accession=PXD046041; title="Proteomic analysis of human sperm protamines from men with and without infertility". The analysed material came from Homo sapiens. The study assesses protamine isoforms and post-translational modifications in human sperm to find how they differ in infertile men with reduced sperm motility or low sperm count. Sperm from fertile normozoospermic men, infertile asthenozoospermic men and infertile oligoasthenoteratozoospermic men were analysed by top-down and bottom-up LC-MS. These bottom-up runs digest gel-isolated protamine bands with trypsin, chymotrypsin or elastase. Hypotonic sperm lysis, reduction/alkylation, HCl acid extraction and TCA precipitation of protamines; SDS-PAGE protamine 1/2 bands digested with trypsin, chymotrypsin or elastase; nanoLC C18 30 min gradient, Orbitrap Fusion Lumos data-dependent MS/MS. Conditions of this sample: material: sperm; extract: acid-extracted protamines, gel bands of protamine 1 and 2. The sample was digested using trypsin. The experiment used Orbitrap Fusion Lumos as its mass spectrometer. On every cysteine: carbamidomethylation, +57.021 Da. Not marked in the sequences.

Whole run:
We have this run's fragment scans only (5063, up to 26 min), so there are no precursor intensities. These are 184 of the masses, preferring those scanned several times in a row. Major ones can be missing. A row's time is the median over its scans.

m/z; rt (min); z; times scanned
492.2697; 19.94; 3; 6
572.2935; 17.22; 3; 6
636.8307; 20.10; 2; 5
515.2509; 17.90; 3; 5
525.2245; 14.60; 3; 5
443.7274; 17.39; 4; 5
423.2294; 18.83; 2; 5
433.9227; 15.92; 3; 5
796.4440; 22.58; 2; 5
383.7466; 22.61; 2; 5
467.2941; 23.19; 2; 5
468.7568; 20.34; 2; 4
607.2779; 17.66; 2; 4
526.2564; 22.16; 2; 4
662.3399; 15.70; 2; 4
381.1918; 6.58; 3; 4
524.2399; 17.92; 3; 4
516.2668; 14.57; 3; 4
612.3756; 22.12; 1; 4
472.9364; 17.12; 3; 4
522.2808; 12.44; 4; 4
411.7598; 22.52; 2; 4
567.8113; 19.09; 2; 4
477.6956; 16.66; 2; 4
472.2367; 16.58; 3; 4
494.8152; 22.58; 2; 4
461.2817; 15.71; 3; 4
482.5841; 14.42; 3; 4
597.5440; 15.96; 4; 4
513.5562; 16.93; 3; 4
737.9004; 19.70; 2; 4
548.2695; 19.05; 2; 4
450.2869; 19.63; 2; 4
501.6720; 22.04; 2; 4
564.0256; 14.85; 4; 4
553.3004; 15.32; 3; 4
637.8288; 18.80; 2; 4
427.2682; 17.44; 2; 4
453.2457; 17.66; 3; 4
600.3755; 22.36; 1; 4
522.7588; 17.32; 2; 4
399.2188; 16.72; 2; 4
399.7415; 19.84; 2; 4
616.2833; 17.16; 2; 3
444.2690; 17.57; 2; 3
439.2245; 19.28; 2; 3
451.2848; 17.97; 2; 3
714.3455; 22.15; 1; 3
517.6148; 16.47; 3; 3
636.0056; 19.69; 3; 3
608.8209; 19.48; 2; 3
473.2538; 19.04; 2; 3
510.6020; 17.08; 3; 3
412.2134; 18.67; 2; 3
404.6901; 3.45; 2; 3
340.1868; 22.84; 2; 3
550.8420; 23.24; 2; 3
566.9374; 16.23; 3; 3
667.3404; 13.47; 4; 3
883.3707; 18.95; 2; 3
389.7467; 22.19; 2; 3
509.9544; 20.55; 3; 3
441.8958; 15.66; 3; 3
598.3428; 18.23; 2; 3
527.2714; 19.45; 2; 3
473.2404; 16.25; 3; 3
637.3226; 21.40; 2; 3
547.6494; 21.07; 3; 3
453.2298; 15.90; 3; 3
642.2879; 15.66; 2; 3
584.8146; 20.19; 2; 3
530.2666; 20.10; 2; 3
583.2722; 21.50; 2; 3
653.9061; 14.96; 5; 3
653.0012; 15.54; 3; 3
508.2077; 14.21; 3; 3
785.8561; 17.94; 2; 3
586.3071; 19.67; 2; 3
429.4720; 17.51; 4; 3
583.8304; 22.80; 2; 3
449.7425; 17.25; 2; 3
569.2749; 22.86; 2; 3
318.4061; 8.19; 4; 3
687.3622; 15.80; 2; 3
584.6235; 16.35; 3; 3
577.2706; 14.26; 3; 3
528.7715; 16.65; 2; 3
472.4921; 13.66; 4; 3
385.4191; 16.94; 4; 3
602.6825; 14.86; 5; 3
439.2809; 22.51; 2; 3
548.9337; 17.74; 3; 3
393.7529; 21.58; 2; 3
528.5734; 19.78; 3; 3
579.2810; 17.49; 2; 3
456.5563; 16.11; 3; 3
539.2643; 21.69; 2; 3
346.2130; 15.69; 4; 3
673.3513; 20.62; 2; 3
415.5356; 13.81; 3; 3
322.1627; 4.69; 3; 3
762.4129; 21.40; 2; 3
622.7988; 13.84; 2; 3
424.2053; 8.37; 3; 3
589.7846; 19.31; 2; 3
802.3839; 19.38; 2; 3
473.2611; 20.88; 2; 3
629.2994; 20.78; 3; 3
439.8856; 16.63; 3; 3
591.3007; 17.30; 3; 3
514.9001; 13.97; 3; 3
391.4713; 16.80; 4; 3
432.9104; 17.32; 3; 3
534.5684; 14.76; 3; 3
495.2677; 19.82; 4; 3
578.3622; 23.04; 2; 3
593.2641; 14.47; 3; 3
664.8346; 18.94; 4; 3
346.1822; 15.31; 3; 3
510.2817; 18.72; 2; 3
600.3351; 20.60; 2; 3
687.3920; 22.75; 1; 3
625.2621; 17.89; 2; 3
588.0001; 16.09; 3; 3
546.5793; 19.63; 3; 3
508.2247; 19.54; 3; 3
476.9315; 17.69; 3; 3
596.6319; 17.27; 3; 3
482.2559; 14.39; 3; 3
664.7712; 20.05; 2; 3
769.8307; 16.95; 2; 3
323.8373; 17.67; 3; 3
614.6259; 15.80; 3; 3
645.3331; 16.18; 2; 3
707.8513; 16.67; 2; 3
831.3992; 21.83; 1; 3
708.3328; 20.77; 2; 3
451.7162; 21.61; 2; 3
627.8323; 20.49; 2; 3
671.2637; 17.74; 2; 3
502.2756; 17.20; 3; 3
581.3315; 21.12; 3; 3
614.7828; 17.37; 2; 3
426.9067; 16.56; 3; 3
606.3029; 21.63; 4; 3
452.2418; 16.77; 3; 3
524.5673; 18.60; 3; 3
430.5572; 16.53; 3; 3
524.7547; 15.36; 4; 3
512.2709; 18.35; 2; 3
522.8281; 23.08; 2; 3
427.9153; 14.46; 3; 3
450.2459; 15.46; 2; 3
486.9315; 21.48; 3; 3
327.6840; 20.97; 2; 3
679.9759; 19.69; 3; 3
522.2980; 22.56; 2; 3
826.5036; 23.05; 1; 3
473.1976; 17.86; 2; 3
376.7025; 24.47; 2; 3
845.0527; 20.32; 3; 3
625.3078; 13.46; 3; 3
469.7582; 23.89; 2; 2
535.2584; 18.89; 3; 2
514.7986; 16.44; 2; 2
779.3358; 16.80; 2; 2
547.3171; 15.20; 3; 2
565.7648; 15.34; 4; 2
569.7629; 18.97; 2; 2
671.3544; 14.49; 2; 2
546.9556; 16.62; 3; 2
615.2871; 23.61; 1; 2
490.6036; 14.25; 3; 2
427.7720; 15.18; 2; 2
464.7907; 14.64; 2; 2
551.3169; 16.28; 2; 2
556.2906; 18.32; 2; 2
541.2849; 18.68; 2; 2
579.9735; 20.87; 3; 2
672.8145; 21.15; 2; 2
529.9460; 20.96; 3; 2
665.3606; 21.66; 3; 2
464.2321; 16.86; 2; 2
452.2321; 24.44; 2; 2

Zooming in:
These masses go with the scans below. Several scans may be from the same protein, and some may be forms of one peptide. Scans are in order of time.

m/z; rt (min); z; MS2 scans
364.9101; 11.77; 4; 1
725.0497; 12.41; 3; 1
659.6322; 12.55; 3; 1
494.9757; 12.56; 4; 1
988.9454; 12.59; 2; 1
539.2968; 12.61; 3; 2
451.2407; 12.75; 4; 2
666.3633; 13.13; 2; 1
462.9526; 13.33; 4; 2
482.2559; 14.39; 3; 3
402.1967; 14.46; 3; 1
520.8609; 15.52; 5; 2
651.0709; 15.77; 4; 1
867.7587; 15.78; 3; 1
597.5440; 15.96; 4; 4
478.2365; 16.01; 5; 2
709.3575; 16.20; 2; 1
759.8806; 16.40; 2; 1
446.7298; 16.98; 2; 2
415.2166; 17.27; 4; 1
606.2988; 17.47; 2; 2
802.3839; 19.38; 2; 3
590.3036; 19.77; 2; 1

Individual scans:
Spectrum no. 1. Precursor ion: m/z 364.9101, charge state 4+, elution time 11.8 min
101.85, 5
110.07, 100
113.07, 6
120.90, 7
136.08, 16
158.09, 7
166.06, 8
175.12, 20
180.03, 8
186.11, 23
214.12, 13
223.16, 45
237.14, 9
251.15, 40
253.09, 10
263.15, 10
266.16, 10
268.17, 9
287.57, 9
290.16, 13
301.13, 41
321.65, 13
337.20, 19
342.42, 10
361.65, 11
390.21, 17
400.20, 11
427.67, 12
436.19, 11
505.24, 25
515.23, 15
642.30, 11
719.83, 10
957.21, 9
Interpreted peaks: 175.12 y1, 390.21 y3, 505.24 y4, 642.30 y5, 321.65 y5++, 436.19 y7++, 301.13 b2, 400.20 b3, 515.23 b4, 158.09 y1-NH3, 427.67 y7-NH3++, 237.14 internal HV, 253.09 internal DH, 110.07 immonium H, 136.08 immonium Y
ID: YHVDANDHDQSR (secure, 99%)
Protein: Semenogelin-1 (SEMG1, P04279)

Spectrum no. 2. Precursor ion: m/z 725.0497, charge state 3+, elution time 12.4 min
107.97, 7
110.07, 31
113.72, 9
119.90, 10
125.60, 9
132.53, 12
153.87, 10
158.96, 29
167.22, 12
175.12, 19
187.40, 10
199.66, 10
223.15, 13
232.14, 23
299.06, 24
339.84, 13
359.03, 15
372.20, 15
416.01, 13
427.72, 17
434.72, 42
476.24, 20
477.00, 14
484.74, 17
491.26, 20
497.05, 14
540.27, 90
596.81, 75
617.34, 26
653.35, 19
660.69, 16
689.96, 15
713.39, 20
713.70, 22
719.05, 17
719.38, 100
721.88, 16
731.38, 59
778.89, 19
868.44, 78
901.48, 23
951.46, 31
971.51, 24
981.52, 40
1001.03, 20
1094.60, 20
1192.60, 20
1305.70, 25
Interpreted peaks: 175.12 y1, 232.14 y2, 617.34 y5, 731.38 y6, 868.44 y7, 434.72 y7++, 981.52 y8, 491.26 y8++, 1094.60 y9, 719.38 y12++, 901.48 y16++, 372.20 b3, 951.46 b9, 476.24 b9++, 540.27 b10++, 1192.60 b11, 596.81 b11++, 1305.70 b12, 653.35 b12++, 721.88 b13++, 778.89 b14++, 971.51 b17++, 719.05 prec-H2O+++, 110.07 immonium H
ID: SQRHLGGSQQLLHNKQEGR (secure, 98%)
Protein: Semenogelin-1 (SEMG1, P04279)

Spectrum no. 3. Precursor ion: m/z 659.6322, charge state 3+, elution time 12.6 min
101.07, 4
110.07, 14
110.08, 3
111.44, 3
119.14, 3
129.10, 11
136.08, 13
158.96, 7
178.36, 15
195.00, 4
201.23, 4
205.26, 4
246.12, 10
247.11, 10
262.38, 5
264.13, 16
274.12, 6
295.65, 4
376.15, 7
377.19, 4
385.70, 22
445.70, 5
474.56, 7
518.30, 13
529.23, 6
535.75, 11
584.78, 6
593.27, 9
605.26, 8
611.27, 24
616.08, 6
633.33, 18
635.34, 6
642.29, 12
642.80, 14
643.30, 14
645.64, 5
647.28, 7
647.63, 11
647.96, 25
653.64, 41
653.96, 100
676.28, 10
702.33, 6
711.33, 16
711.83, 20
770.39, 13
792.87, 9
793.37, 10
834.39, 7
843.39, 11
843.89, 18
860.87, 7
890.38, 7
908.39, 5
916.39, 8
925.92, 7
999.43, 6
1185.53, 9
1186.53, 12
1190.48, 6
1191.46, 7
Interpreted peaks: 518.30 y4, 633.33 y5, 770.39 y6, 385.70 y6++, 535.75 y9++, 1185.53 y10, 593.27 y10++, 642.80 y11++, 711.33 y12++, 792.87 y13++, 843.39 y14++, 129.10 y1-H2O, 377.19 y6-NH3++, 702.33 y12-H2O++, 834.39 y14-H2O++, 274.12 b2-H2O, 376.15 b3-NH3, 676.28 b5-NH3, 890.38 b7-NH3, 1190.48 b10-NH3, 101.07 a1, 264.13 a2, 653.64 prec-H2O+++, 653.96 prec-NH3+++, 110.07 immonium H, 136.08 immonium Y, 643.30 y11++ isotope, 711.83 y12++ isotope, 793.37 y13++ isotope, 843.89 y14++ isotope, 1186.53 y10 isotope
ID: QYTYHVDANDHDQSRK (secure, 99%)
Protein: Semenogelin-1 (SEMG1, P04279)

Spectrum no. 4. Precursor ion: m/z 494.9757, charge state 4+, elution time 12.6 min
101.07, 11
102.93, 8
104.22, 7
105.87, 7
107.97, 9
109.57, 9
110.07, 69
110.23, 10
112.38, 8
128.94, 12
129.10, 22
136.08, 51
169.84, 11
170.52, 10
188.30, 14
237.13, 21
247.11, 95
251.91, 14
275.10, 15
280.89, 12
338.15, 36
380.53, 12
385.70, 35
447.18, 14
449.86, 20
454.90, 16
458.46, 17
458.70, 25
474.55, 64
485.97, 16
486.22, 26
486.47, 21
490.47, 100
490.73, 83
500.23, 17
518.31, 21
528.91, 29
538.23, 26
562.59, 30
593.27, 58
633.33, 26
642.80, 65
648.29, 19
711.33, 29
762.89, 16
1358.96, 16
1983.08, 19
The same neutral mass as scan 3, in a different charge state and at about the same time. Recurring here: that scan's y4, y5, y6++, y10++, y11++ and y12++.
Interpreted peaks: 518.31 y4, 633.33 y5, 385.70 y6++, 500.23 y8++, 593.27 y10++, 642.80 y11++, 711.33 y12++, 474.55 y12+++, 528.91 y13+++, 562.59 y14+++, 129.10 y1-H2O, 275.10 b2-NH3, 538.23 b4-H2O, 338.15 b5-H2O++, 101.07 a1, 490.47 prec-H2O++++, 490.73 prec-NH3++++, 110.07 immonium H, 136.08 immonium Y
ID: QYTYHVDANDHDQSRK (secure, 99%)
Protein: Semenogelin-1 (SEMG1, P04279)

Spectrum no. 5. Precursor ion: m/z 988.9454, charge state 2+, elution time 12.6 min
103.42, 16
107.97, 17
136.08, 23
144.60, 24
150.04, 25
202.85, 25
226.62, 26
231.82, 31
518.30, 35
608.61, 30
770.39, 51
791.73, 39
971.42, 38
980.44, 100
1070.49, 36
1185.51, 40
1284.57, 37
Same neutral mass as scan 3, at another charge and at about the same time. The peaks in common include scan 3's y4, y6 and y10.
Interpreted peaks: 518.30 y4, 770.39 y6, 1070.49 y9, 1185.51 y10, 1284.57 y11, 980.44 prec-NH3++, 136.08 immonium Y
ID: QYTYHVDANDHDQSRK (probable, 90%)
Protein: Semenogelin-1 (SEMG1, P04279)

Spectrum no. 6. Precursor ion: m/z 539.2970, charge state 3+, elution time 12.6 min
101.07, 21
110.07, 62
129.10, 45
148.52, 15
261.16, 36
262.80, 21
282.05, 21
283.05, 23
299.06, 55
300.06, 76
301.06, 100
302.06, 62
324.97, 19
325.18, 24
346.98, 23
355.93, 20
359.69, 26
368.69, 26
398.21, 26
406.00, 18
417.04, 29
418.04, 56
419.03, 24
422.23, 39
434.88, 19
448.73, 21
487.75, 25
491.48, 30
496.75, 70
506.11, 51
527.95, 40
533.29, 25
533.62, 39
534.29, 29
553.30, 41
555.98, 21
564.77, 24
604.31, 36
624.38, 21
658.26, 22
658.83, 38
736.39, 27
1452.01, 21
Interpreted peaks: 261.16 y2, 398.21 y3, 624.38 y5, 422.23 b3, 325.18 b6++, 736.39 b7, 368.69 b7++, 496.75 b9++, 553.30 b10++, 129.10 y1-H2O, 359.69 b7-H2O++, 487.75 b9-H2O++, 101.07 a1, 533.29 prec-H2O+++, 533.62 prec-NH3+++, 110.07 immonium H
ID: QRHLGGSQQLLHNK (secure, 99%)
Protein: Semenogelin-1 (SEMG1, P04279)

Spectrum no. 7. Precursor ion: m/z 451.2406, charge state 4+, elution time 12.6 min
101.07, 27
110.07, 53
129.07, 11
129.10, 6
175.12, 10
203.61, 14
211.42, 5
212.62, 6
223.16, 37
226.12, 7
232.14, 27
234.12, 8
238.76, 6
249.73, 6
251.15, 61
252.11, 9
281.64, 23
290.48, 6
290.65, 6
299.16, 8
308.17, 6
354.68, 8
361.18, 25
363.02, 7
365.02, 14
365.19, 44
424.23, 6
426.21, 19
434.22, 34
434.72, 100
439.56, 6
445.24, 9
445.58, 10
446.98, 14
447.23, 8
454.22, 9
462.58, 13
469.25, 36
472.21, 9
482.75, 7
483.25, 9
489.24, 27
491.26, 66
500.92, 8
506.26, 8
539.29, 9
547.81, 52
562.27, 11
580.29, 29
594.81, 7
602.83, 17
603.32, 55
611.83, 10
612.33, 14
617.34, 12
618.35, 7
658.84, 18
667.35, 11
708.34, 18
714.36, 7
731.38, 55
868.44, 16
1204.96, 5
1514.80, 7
Relative to scan 2, this peptide measures about 371.19 Da lighter. The peaks in common include that scan's y1, y2, y5, y6, y7, y7++ and y8++. Moved by the same mass, divided by the ion's charge: scan 2's b9++ to 290.65 (b6++ here), b10++ to 354.68 (b7++ here).
Interpreted peaks: 175.12 y1, 232.14 y2, 361.18 y3, 489.24 y4, 617.34 y5, 731.38 y6, 868.44 y7, 434.72 y7++, 491.26 y8++, 547.81 y9++, 611.83 y10++, 251.15 b2, 308.17 b3, 365.19 b4, 580.29 b6, 290.65 b6++, 708.34 b7, 354.68 b7++, 472.21 y4-NH3, 714.36 y6-NH3, 426.21 y7-NH3++, 482.75 y8-NH3++, 539.29 y9-NH3++, 602.83 y10-H2O++, 603.32 y10-NH3++, 667.35 y11-NH3++, 434.22 b5-H2O, 562.27 b6-H2O, 281.64 b6-H2O++, 223.16 a2, 446.98 prec-NH3++++, 252.11 internal HN, 101.07 immonium Q, 110.07 immonium H, 447.23 prec-NH3++++ isotope, 612.33 y10++ isotope
ID: HLGGSQQLLHNKQEGR (secure, 99%)
Protein: Semenogelin-1 (SEMG1, P04279)

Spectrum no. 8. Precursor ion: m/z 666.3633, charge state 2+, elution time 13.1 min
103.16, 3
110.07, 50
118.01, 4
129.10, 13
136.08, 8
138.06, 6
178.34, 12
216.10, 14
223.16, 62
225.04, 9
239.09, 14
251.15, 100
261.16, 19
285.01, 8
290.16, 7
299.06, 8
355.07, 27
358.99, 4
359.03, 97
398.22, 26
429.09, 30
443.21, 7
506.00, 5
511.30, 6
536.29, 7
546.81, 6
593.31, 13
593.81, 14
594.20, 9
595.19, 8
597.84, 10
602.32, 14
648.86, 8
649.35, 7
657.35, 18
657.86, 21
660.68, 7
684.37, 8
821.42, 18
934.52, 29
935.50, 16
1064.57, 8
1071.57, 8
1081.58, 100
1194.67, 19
Against scan 7, the neutral mass is about 470.22 Da lighter. The peaks in common include that scan's b2. Moved by the same mass: scan 7's y6 to 261.16 (y2 here), y7 to 398.22 (y3 here).
Interpreted peaks: 261.16 y2, 398.22 y3, 511.30 y4, 1081.58 y10, 1194.67 y11, 597.84 y11++, 251.15 b2, 934.52 b9, 1071.57 b10, 536.29 b10++, 593.31 b11++, 129.10 y1-H2O, 290.16 b3-H2O, 223.16 a2, 657.35 prec-H2O++, 657.86 prec-NH3++, 216.10 internal SQ, 110.07 immonium H
ID: HLGGSQQLLHNK (secure, 99%)
Protein: Semenogelin-1 (SEMG1, P04279)

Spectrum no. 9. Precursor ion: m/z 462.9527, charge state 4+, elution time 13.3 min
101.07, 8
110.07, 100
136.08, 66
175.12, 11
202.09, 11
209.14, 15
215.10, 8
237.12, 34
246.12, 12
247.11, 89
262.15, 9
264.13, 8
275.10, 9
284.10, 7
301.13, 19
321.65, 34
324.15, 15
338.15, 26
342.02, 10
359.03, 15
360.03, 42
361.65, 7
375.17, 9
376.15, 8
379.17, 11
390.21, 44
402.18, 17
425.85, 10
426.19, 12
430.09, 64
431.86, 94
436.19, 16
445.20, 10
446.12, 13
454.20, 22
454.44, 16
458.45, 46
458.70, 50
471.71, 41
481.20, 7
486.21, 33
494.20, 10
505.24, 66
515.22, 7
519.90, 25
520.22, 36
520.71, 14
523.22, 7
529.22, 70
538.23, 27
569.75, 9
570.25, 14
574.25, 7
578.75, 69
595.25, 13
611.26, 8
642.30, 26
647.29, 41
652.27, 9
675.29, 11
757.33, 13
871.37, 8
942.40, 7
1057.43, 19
Against scan 4, this peptide measures about 128.09 Da lighter. Moved by the same mass, divided by the ion's charge: that scan's y4 to 390.21 (y3 here), y5 to 505.24 (y4 here), y6++ to 321.65 (y5++ here), y8++ to 436.19 (y7++ here), y10++ to 529.22 (y9++ here).
Interpreted peaks: 175.12 y1, 262.15 y2, 390.21 y3, 505.24 y4, 642.30 y5, 321.65 y5++, 757.33 y6, 379.17 y6++, 871.37 y7, 436.19 y7++, 942.40 y8, 471.71 y8++, 1057.43 y9, 529.22 y9++, 578.75 y10++, 647.29 y11++, 431.86 y11+++, 486.21 y12+++, 519.90 y13+++, 574.25 y14+++, 454.20 b7++, 520.71 y9-NH3++, 569.75 y10-H2O++, 570.25 y10-NH3++, 275.10 b2-NH3, 375.17 b3-H2O, 376.15 b3-NH3, 538.23 b4-H2O, 675.29 b5-H2O, 338.15 b5-H2O++, 445.20 b7-H2O++, 481.20 b8-NH3++, 595.25 b10-H2O++, 101.07 a1, 264.13 a2, 458.45 prec-H2O++++, 458.70 prec-NH3++++, 215.10 internal VD, 301.13 internal YH, 402.18 internal TYH, 515.22 internal YHVD, 110.07 immonium H, 136.08 immonium Y
ID: QYTYHVDANDHDQSR (secure, 99%)
Protein: Semenogelin-1 (SEMG1, P04279)

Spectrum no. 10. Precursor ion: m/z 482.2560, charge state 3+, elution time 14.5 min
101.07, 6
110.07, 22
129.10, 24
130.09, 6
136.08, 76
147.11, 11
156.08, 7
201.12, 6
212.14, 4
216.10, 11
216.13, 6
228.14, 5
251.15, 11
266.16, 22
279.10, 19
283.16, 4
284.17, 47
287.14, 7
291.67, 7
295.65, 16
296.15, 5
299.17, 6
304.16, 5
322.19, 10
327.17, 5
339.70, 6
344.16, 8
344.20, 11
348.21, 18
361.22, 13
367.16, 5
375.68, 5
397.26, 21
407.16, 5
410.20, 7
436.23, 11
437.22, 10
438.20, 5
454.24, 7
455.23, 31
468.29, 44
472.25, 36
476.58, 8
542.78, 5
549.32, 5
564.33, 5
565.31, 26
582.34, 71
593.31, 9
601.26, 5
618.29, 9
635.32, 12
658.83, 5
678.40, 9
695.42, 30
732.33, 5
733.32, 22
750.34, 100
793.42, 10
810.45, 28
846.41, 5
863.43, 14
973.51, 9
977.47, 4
Interpreted peaks: 147.11 y1, 284.17 y2, 397.26 y3, 468.29 y4, 582.34 y5, 291.67 y5++, 695.42 y6, 348.21 y6++, 810.45 y7, 973.51 y8, 658.83 y11++, 216.13 b2, 344.20 b3, 472.25 b4, 635.32 b5, 750.34 b6, 375.68 b6++, 863.43 b7, 977.47 b8, 129.10 y1-H2O, 130.09 y1-NH3, 266.16 y2-H2O, 565.31 y5-NH3, 283.16 y5-NH3++, 678.40 y6-NH3, 339.70 y6-NH3++, 793.42 y7-NH3, 542.78 y9-NH3++, 327.17 b3-NH3, 454.24 b4-H2O, 455.23 b4-NH3, 618.29 b5-NH3, 732.33 b6-H2O, 733.32 b6-NH3, 367.16 b6-NH3++, 846.41 b7-NH3, 476.58 prec-NH3+++, 216.10 internal SQ, 228.14 internal LN, 251.15 internal LH, 279.10 internal YD, 299.17 internal LNA, 322.19 internal ALH, 344.16 internal SQQ, 407.16 internal QYD, 436.23 internal NALH, 101.07 immonium Q, 110.07 immonium H, 136.08 immonium Y
ID: KSQQYDLNALHK (secure, 99%)
Protein: Semenogelin-1 (SEMG1, P04279) (or a close relative)

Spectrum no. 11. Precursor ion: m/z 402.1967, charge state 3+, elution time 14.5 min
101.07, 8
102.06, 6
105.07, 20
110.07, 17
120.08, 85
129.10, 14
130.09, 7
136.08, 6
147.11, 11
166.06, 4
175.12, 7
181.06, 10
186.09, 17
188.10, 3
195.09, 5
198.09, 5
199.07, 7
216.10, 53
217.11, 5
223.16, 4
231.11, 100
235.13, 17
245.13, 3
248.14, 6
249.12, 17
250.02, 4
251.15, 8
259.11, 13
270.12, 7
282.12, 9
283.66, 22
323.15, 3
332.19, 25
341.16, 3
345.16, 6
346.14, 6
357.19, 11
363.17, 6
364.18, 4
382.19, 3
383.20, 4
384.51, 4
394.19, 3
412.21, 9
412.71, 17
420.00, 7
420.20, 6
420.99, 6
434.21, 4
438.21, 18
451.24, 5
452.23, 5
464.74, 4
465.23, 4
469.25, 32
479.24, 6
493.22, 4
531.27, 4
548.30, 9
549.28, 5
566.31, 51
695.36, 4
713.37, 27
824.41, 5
Interpreted peaks: 147.11 y1, 332.19 y3, 469.25 y4, 235.13 y4++, 566.31 y5, 283.66 y5++, 713.37 y6, 357.19 y6++, 464.74 y8++, 129.10 y1-H2O, 130.09 y1-NH3, 451.24 y4-H2O, 452.23 y4-NH3, 549.28 y5-NH3, 824.41 y7-NH3, 412.71 y7-NH3++, 259.11 b2-H2O, 346.14 b3-H2O, 102.06 a1, 249.12 a2, 188.10 internal SQ-CO, 195.09 internal HG, 198.09 internal SQ-H2O, 216.10 internal SQ, 245.13 internal FP, 323.15 internal HGQ, 345.16 internal FSQ-H2O, 363.17 internal FSQ, 382.19 internal FPH, 420.20 internal PHGQ, 101.07 immonium Q, 110.07 immonium H, 120.08 immonium F
ID: EFSQFPHGQK (secure, 99%)
Protein: Semenogelin-1 (SEMG1, P04279)

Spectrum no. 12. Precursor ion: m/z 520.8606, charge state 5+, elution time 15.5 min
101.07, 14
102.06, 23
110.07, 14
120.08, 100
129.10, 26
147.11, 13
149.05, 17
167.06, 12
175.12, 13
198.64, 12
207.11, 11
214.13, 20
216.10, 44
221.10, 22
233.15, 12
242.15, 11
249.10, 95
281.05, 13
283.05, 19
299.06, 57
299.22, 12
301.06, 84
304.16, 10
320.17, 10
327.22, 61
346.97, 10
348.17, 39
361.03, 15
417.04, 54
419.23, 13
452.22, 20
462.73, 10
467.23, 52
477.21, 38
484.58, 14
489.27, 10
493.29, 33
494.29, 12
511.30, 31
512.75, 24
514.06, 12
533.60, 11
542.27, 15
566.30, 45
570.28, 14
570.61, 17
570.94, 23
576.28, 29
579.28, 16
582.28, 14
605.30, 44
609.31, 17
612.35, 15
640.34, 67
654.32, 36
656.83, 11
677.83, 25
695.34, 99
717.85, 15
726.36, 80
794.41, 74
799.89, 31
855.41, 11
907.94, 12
Interpreted peaks: 147.11 y1, 419.23 y4, 582.28 y5, 609.31 y11++, 677.83 y12++, 452.22 y12+++, 726.36 y13++, 484.58 y13+++, 799.89 y14++, 533.60 y14+++, 576.28 y15+++, 605.30 y16+++, 654.32 y17+++, 214.13 b2, 327.22 b3, 511.30 b5, 640.34 b6, 566.30 b15+++, 129.10 y1-H2O, 717.85 y13-NH3++, 855.41 y15-NH3++, 493.29 b5-H2O, 299.22 a3, 612.35 a6, 216.10 internal SQ, 101.07 immonium Q, 102.06 immonium E, 110.07 immonium H, 120.08 immonium F
ID: GRLPSEFSQFPHGQKGQHYSGQK (secure, 99%)
Protein: Semenogelin-1 (SEMG1, P04279)

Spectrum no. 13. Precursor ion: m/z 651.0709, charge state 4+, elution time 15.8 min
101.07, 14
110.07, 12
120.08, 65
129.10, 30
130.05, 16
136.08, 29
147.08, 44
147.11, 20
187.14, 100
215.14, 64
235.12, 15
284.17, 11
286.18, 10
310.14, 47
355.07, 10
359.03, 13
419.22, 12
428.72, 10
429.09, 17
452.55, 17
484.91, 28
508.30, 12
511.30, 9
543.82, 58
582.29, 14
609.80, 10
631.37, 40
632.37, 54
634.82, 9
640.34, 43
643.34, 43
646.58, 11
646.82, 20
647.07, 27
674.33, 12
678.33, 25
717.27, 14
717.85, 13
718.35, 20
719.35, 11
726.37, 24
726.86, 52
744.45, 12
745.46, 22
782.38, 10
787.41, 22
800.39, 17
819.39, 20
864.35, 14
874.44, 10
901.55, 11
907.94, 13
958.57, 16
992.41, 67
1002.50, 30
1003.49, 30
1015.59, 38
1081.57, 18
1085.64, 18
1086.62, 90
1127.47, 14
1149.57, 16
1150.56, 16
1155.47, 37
Interpreted peaks: 147.11 y1, 419.22 y4, 582.29 y5, 719.35 y6, 609.80 y11++, 678.33 y12++, 452.55 y12+++, 726.86 y13++, 484.91 y13+++, 800.39 y14++, 907.94 y16++, 511.30 b5, 640.34 b6, 787.41 b7, 874.44 b8, 1002.50 b9, 1149.57 b10, 129.10 y1-H2O, 717.85 y13-H2O++, 428.72 b8-H2O++, 646.58 prec-H2O++++, 646.82 prec-NH3++++, 101.07 immonium Q, 110.07 immonium H, 120.08 immonium F, 136.08 immonium Y, 647.07 prec-NH3++++ isotope, 718.35 y13-H2O++ isotope, 1003.49 b9 isotope
ID: GRLPSEFSQFPHGQKGQ(+0.98)HYSGQK (uncertain, 50%) / GRLPSEFSQFPHGQ(+0.98)KGQHYSGQK (uncertain, 45%)
Positional isomers that this scan does not fully resolve.
Protein: Semenogelin-1 (SEMG1, P04279)

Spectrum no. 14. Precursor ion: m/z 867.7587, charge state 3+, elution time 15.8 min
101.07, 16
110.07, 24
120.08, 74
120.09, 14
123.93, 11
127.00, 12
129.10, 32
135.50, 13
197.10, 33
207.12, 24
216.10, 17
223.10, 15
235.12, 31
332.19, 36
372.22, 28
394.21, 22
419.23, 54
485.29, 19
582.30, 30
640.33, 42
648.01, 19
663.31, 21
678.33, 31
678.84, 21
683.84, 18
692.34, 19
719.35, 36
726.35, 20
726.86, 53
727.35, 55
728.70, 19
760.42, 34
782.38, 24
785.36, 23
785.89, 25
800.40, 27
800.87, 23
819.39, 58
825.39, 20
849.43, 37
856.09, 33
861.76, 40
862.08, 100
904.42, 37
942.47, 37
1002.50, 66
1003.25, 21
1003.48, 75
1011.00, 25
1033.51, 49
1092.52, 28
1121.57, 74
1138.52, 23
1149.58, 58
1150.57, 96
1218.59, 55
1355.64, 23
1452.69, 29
Relative to scan 12, this peptide measures about 0.99 Da heavier. Recurring here: that scan's b6, y4 and y5. Moved by the same mass, divided by the ion's charge: that scan's y12++ to 678.33, y13++ to 726.86, y14++ to 800.40.
Interpreted peaks: 332.19 y3, 419.23 y4, 582.30 y5, 719.35 y6, 904.42 y8, 1218.59 y11, 1355.64 y12, 678.33 y12++, 1452.69 y13, 726.86 y13++, 800.40 y14++, 640.33 b6, 394.21 b7++, 1002.50 b9, 1149.58 b10, 692.34 b12++, 785.36 b14++, 849.43 b15++, 129.10 y1-H2O, 197.10 b2-NH3, 683.84 b12-NH3++, 1121.57 a10, 861.76 prec-H2O+++, 862.08 prec-NH3+++, 207.12 internal PH-CO, 216.10 internal SQ, 235.12 internal PH, 101.07 immonium Q, 110.07 immonium H, 120.08 immonium F, 727.35 y13++ isotope
ID: GRLPSEFSQFPHGQ(+0.98)KGQHYSGQK (uncertain, 55%) / GRLPSEFSQFPHGQKGQ(+0.98)HYSGQK (outside chance, 10%)
Positional isomers that this scan does not fully resolve.
Protein: Semenogelin-1 (SEMG1, P04279), if the peptide is right

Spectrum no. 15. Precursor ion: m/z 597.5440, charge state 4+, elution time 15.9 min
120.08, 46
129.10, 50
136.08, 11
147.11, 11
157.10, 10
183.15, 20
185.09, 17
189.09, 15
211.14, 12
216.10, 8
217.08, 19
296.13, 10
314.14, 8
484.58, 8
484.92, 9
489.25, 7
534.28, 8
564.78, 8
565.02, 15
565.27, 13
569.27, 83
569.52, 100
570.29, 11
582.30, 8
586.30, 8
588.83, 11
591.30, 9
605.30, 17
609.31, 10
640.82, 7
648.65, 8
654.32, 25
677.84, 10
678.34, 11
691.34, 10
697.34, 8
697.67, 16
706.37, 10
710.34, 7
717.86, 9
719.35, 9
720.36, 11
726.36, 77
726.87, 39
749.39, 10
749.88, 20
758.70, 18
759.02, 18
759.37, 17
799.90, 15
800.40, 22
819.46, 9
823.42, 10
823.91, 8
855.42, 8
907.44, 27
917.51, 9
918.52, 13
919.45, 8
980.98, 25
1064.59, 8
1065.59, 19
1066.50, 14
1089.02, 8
Relative to scan 12, this peptide measures about 213.12 Da lighter. Shared peaks include that scan's y5, y11++, y12++, y13++, y13+++, y14++, y16+++ and y17+++.
Interpreted peaks: 147.11 y1, 582.30 y5, 719.35 y6, 609.31 y11++, 677.84 y12++, 726.36 y13++, 484.58 y13+++, 799.90 y14++, 907.44 y16++, 605.30 y16+++, 980.98 y17++, 654.32 y17+++, 697.34 y18+++, 1089.02 y19++, 758.70 y20+++, 569.27 y20++++, 211.14 b2, 678.34 b12++, 129.10 y1-H2O, 565.27 y5-NH3, 717.86 y13-NH3++, 855.42 y15-NH3++, 183.15 a2, 296.13 internal PSE-H2O, 314.14 internal PSE, 120.08 immonium F, 136.08 immonium Y, 484.92 y13+++ isotope, 569.52 y20++++ isotope, 697.67 y18+++ isotope, 800.40 y14++ isotope
ID: LPSEFSQFPHGQKGQHYSGQK (secure, 99%)
Protein: Semenogelin-1 (SEMG1, P04279)

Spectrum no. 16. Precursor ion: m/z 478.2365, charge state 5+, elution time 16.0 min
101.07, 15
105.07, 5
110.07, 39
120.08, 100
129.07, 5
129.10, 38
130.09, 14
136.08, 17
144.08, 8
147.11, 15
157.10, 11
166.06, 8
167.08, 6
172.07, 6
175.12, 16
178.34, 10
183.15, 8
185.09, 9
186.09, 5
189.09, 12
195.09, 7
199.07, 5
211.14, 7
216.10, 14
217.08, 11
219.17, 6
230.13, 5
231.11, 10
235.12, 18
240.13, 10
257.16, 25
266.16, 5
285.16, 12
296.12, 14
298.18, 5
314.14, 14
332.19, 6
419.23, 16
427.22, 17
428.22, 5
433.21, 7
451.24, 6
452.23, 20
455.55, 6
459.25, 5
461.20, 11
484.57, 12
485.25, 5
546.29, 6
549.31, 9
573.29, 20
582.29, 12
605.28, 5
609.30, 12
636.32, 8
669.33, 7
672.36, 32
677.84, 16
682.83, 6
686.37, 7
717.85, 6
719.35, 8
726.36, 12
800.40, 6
The same neutral mass as scan 15, in a different charge state and at about the same time. Shared peaks include that scan's b2, y1, y5, y6, y11++, y12++, y13++ and y13+++.
Interpreted peaks: 147.11 y1, 332.19 y3, 419.23 y4, 582.29 y5, 719.35 y6, 609.30 y11++, 677.84 y12++, 452.23 y12+++, 726.36 y13++, 484.57 y13+++, 211.14 b2, 298.18 b3, 427.22 b4, 129.10 y1-H2O, 130.09 y1-NH3, 257.16 y2-H2O, 717.85 y13-NH3++, 669.33 b12-H2O++, 183.15 a2, 157.10 internal PS-CO, 167.08 internal PS-H2O, 185.09 internal PS, 186.09 internal GQ, 189.09 internal SE-CO, 195.09 internal HG, 199.07 internal SE-H2O, 216.10 internal SQ, 217.08 internal SE, 235.12 internal PH, 296.12 internal PSE-H2O, 314.14 internal PSE, 451.24 internal HGQK, 461.20 internal PSEF, 101.07 immonium Q, 110.07 immonium H, 120.08 immonium F, 136.08 immonium Y
ID: LPSEFSQFPHGQKGQHYSGQK (secure, 99%)
Protein: Semenogelin-1 (SEMG1, P04279)

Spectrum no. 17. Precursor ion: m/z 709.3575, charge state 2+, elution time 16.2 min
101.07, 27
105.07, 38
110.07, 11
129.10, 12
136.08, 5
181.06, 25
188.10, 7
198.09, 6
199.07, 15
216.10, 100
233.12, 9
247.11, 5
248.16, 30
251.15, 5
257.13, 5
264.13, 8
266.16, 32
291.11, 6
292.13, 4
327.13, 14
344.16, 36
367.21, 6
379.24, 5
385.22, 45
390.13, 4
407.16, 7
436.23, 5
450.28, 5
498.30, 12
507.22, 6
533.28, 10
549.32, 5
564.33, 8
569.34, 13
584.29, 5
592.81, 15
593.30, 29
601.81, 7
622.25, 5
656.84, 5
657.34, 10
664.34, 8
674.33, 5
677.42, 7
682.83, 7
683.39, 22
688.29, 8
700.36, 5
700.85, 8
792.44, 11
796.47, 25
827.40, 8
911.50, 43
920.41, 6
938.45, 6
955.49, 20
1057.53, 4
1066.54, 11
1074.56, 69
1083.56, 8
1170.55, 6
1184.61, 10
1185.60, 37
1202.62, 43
Interpreted peaks: 248.16 y2, 385.22 y3, 498.30 y4, 569.34 y5, 683.39 y6, 796.47 y7, 911.50 y8, 1074.56 y9, 1202.62 y10, 601.81 y10++, 216.10 b2, 344.16 b3, 507.22 b4, 622.25 b5, 920.41 b8, 1170.55 b10, 367.21 y3-H2O, 1057.53 y9-NH3, 1184.61 y10-H2O, 1185.60 y10-NH3, 592.81 y10-H2O++, 593.30 y10-NH3++, 656.84 y11-H2O++, 198.09 b2-H2O, 199.07 b2-NH3, 327.13 b3-NH3, 188.10 a2, 700.36 prec-H2O++, 700.85 prec-NH3++, 251.15 internal LH, 257.13 internal QQ, 264.13 internal QY-CO, 266.16 internal HK, 292.13 internal QY, 379.24 internal LHK, 407.16 internal QYD, 436.23 internal NALH, 450.28 internal ALHK, 101.07 immonium Q, 110.07 immonium H, 136.08 immonium Y
ID: SQQYDLNALHKT (secure, 99%)
Protein: Semenogelin-1 (SEMG1, P04279)

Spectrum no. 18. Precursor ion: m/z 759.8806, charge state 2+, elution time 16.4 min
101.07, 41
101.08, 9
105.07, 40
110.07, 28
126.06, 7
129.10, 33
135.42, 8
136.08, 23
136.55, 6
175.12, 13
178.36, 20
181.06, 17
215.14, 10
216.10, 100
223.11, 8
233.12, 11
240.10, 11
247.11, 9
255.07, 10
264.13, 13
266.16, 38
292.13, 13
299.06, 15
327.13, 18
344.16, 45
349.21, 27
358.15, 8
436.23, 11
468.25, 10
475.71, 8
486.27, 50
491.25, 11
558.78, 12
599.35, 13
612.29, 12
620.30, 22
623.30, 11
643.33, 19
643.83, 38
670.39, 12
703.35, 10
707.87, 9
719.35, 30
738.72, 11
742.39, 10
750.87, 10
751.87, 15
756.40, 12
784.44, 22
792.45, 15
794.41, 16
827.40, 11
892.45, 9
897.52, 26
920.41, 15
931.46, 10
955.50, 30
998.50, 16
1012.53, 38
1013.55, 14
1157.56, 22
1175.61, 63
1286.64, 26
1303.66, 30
Relative to scan 17, this peptide measures about 101.05 Da heavier. Recurring here: scan 17's b2, b3 and b8. Shifted by that mass: that scan's y2 to 349.21 (y3 here), y3 to 486.27 (y4 here), y4 to 599.35 (y5 here), y5 to 670.39 (y6 here), y6 to 784.44 (y7 here).
Interpreted peaks: 349.21 y3, 486.27 y4, 599.35 y5, 670.39 y6, 784.44 y7, 897.52 y8, 1012.53 y9, 1175.61 y10, 1303.66 y11, 216.10 b2, 344.16 b3, 920.41 b8, 1286.64 y11-NH3, 643.33 y11-H2O++, 643.83 y11-NH3++, 327.13 b3-NH3, 750.87 prec-H2O++, 264.13 internal QY-CO, 266.16 internal HK, 292.13 internal QY, 436.23 internal NALH, 101.07 immonium Q, 110.07 immonium H, 136.08 immonium Y
ID: SQQYDLNALHKTT (secure, 99%)
Protein: Semenogelin-1 (SEMG1, P04279)

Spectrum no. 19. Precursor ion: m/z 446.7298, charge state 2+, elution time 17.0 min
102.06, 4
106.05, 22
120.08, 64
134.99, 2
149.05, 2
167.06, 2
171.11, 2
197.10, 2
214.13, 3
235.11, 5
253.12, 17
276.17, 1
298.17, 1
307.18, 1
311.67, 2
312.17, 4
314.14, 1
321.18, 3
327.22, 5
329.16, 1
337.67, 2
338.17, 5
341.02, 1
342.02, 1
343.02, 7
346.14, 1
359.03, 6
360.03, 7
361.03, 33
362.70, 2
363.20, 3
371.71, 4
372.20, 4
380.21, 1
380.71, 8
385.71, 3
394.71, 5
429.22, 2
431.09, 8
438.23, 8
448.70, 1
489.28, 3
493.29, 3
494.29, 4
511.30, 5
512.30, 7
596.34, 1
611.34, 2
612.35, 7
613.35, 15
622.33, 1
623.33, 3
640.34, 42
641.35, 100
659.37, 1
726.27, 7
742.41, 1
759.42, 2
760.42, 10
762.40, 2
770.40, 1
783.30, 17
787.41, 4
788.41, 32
Against scan 12, the neutral mass is about 1707.82 Da lighter. Recurring here: that scan's b2, b3, b5 and b6.
Interpreted peaks: 106.05 y1, 253.12 y2, 214.13 b2, 327.22 b3, 511.30 b5, 640.34 b6, 787.41 b7, 235.11 y2-H2O, 197.10 b2-NH3, 493.29 b5-H2O, 622.33 b6-H2O, 311.67 b6-H2O++, 612.35 a6, 759.42 a7, 314.14 internal PSE, 102.06 immonium E, 120.08 immonium F
ID: GRLPSEFS (secure, 98%)
Protein: Semenogelin-1 (SEMG1, P04279)

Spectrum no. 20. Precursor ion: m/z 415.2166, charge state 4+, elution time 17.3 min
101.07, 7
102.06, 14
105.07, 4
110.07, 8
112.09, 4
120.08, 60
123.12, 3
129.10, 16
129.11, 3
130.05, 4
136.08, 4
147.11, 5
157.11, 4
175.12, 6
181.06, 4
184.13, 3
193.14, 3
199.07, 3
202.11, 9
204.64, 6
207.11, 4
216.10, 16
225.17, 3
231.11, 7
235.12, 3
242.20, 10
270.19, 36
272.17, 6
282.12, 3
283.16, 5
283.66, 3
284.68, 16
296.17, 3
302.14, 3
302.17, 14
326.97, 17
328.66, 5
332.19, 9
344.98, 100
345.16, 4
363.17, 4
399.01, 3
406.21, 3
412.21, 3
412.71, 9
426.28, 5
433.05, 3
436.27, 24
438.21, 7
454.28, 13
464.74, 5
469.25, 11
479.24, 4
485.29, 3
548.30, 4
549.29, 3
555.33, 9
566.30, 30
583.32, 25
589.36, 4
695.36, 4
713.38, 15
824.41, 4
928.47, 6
Relative to scan 11, the neutral mass is about 453.27 Da heavier. The peaks in common include scan 11's y1, y3, y4, y5, y5++, y6 and y8++.
Interpreted peaks: 147.11 y1, 332.19 y3, 469.25 y4, 566.30 y5, 283.66 y5++, 713.38 y6, 928.47 y8, 464.74 y8++, 270.19 b2, 454.28 b4, 583.32 b5, 129.10 y1-H2O, 824.41 y7-NH3, 412.71 y7-NH3++, 175.12 b3-H2O++, 436.27 b4-H2O, 283.16 b5-H2O++, 129.11 a1, 242.20 a2, 426.28 a4, 555.33 a5, 216.10 internal SQ, 235.12 internal PH, 345.16 internal FSQ-H2O, 363.17 internal FSQ, 101.07 immonium Q, 102.06 immonium E, 110.07 immonium H, 112.09 immonium R-NH3, 120.08 immonium F
ID: RLPSEFSQFPHGQK (secure, 99%)
Protein: Semenogelin-1 (SEMG1, P04279)

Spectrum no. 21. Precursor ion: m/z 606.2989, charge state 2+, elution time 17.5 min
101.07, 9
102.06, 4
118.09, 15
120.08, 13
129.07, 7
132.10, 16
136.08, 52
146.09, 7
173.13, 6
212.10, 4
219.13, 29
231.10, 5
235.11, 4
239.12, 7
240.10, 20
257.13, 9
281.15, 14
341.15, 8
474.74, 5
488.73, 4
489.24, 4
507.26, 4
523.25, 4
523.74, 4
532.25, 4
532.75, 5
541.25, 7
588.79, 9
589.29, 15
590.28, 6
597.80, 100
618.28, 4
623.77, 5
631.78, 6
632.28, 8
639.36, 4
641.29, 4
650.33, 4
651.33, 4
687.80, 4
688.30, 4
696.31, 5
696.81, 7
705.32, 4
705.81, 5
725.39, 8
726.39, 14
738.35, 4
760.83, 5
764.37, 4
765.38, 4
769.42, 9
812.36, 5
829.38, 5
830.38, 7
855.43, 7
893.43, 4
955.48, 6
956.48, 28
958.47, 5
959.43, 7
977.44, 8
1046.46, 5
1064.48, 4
Interpreted peaks: 132.10 y1, 219.13 y2, 725.39 y7, 955.48 y9, 257.13 b2, 239.12 b2-H2O, 240.10 b2-NH3, 341.15 b3-NH3, 101.07 a1, 102.06 immonium E, 120.08 immonium F
ID: QQTESKGSFSI (favoured, 70%)
Protein: Semenogelin-1 (SEMG1, P04279), if the peptide is right

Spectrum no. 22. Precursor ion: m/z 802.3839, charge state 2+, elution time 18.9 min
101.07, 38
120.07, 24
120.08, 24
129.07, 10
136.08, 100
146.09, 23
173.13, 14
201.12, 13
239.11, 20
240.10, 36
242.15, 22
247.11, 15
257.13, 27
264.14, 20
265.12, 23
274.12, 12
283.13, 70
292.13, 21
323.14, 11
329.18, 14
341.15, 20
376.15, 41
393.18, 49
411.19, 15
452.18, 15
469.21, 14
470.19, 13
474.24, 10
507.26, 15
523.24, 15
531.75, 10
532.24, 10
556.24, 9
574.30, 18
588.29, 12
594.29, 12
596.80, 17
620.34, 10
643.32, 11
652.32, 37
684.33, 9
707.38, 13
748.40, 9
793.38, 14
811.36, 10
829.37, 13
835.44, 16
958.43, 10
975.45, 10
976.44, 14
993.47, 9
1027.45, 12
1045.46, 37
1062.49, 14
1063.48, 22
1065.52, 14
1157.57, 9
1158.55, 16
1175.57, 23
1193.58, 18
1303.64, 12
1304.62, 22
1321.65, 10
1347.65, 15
Interpreted peaks: 120.07 y1, 283.13 y2, 411.19 y3, 1347.65 y12, 257.13 b2, 993.47 b9, 1193.58 b11, 1321.65 b12, 265.12 y2-H2O, 393.18 y3-H2O, 507.26 y9-NH3++, 239.11 b2-H2O, 240.10 b2-NH3, 341.15 b3-NH3, 469.21 b4-H2O, 470.19 b4-NH3, 556.24 b5-H2O, 684.33 b6-H2O, 829.37 b8-NH3, 975.45 b9-H2O, 976.44 b9-NH3, 1062.49 b10-H2O, 1063.48 b10-NH3, 531.75 b10-H2O++, 532.24 b10-NH3++, 1175.57 b11-H2O, 588.29 b11-H2O++, 1303.64 b12-H2O, 1304.62 b12-NH3, 652.32 b12-H2O++, 101.07 a1, 793.38 prec-H2O++, 173.13 internal SI-CO, 201.12 internal SI, 242.15 internal IQ, 264.14 internal QY-CO, 292.13 internal QY, 329.18 internal SIQ, 120.08 immonium F, 136.08 immonium Y
ID: QQTESKGSFSIQYT (probable, 90%)
Protein: Semenogelin-1 (SEMG1, P04279)

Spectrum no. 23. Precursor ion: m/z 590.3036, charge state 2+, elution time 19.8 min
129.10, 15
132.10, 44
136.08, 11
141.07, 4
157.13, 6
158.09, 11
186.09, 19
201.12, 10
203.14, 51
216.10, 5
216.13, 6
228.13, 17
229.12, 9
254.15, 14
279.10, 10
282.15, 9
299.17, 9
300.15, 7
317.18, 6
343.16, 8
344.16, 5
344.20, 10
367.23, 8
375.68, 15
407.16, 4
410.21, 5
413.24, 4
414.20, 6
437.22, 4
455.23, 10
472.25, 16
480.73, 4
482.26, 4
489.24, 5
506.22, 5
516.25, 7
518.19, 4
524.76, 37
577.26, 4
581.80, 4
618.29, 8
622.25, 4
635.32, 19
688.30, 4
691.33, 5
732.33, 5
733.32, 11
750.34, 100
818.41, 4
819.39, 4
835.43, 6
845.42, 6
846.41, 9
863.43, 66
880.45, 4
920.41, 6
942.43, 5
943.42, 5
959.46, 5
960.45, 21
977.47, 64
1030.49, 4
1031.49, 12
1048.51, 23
Relative to scan 10, this peptide measures about 265.15 Da lighter. Shared peaks include scan 10's b2, b3, b4, b5, b6, b6++, b7 and b8. Moved by the same mass: scan 10's y3 to 132.10 (y1 here), y4 to 203.14 (y2 here), y5 to 317.18 (y3 here).
Interpreted peaks: 132.10 y1, 203.14 y2, 317.18 y3, 216.13 b2, 344.20 b3, 472.25 b4, 635.32 b5, 750.34 b6, 375.68 b6++, 863.43 b7, 977.47 b8, 489.24 b8++, 1048.51 b9, 524.76 b9++, 299.17 y3-H2O, 300.15 y3-NH3, 413.24 y4-NH3, 691.33 y6-NH3, 818.41 y7-H2O, 819.39 y7-NH3, 455.23 b4-NH3, 618.29 b5-NH3, 732.33 b6-H2O, 733.32 b6-NH3, 845.42 b7-H2O, 846.41 b7-NH3, 959.46 b8-H2O, 960.45 b8-NH3, 480.73 b8-NH3++, 1030.49 b9-H2O, 1031.49 b9-NH3, 516.25 b9-NH3++, 835.43 a7, 581.80 prec-NH3++, 158.09 internal NA-CO, 186.09 internal NA, 201.12 internal DL-CO, 216.10 internal SQ, 228.13 internal LN, 229.12 internal DL, 279.10 internal YD, 343.16 internal DLN, 344.16 internal SQQ, 407.16 internal QYD, 414.20 internal DLNA, 506.22 internal YDLN, 136.08 immonium Y
ID: KSQQYDLNAL (secure, 99%)
Protein: Semenogelin-1 (SEMG1, P04279) (or a close relative)

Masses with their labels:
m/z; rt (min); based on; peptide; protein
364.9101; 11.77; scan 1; YHVDANDHDQSR; SEMG1
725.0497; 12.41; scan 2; SQRHLGGSQQLLHNKQEGR; SEMG1
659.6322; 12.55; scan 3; QYTYHVDANDHDQSRK; SEMG1
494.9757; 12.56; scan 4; QYTYHVDANDHDQSRK; SEMG1
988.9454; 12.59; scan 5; QYTYHVDANDHDQSRK; SEMG1
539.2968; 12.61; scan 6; QRHLGGSQQLLHNK; SEMG1
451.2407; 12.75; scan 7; HLGGSQQLLHNKQEGR; SEMG1
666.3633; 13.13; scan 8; HLGGSQQLLHNK; SEMG1
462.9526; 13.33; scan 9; QYTYHVDANDHDQSR; SEMG1
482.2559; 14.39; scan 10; KSQQYDLNALHK; SEMG1 (or a close relative)
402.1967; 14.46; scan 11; EFSQFPHGQK; SEMG1
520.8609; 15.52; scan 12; GRLPSEFSQFPHGQKGQHYSGQK; SEMG1
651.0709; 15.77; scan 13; GRLPSEFSQFPHGQKGQ(+0.98)HYSGQK (site uncertain); SEMG1
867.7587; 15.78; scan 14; GRLPSEFSQFPHGQ(+0.98)KGQHYSGQK (uncertain); SEMG1, if the peptide is right
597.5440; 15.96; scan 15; LPSEFSQFPHGQKGQHYSGQK; SEMG1
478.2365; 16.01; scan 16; LPSEFSQFPHGQKGQHYSGQK; SEMG1
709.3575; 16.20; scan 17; SQQYDLNALHKT; SEMG1
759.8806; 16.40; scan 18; SQQYDLNALHKTT; SEMG1
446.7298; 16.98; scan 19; GRLPSEFS; SEMG1
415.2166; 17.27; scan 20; RLPSEFSQFPHGQK; SEMG1
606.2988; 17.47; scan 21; QQTESKGSFSI (uncertain); SEMG1, if the peptide is right
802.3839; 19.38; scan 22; QQTESKGSFSIQYT; SEMG1
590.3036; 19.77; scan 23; KSQQYDLNAL; SEMG1 (or a close relative)

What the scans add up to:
- Scans 1, 2, 3, 4, 5, 6, 7, 8, 9, 10, 11, 12, 13, 15, 16, 17, 18, 19, 20, 22 and 23: 17 peptides of Semenogelin-1 (SEMG1, P04279). These scans cover residues 30-52, 55-94 and 96-114 of its 462 residues. 2 of the peptides could also come from a close relative. Scans 14 and 21 may belong here too.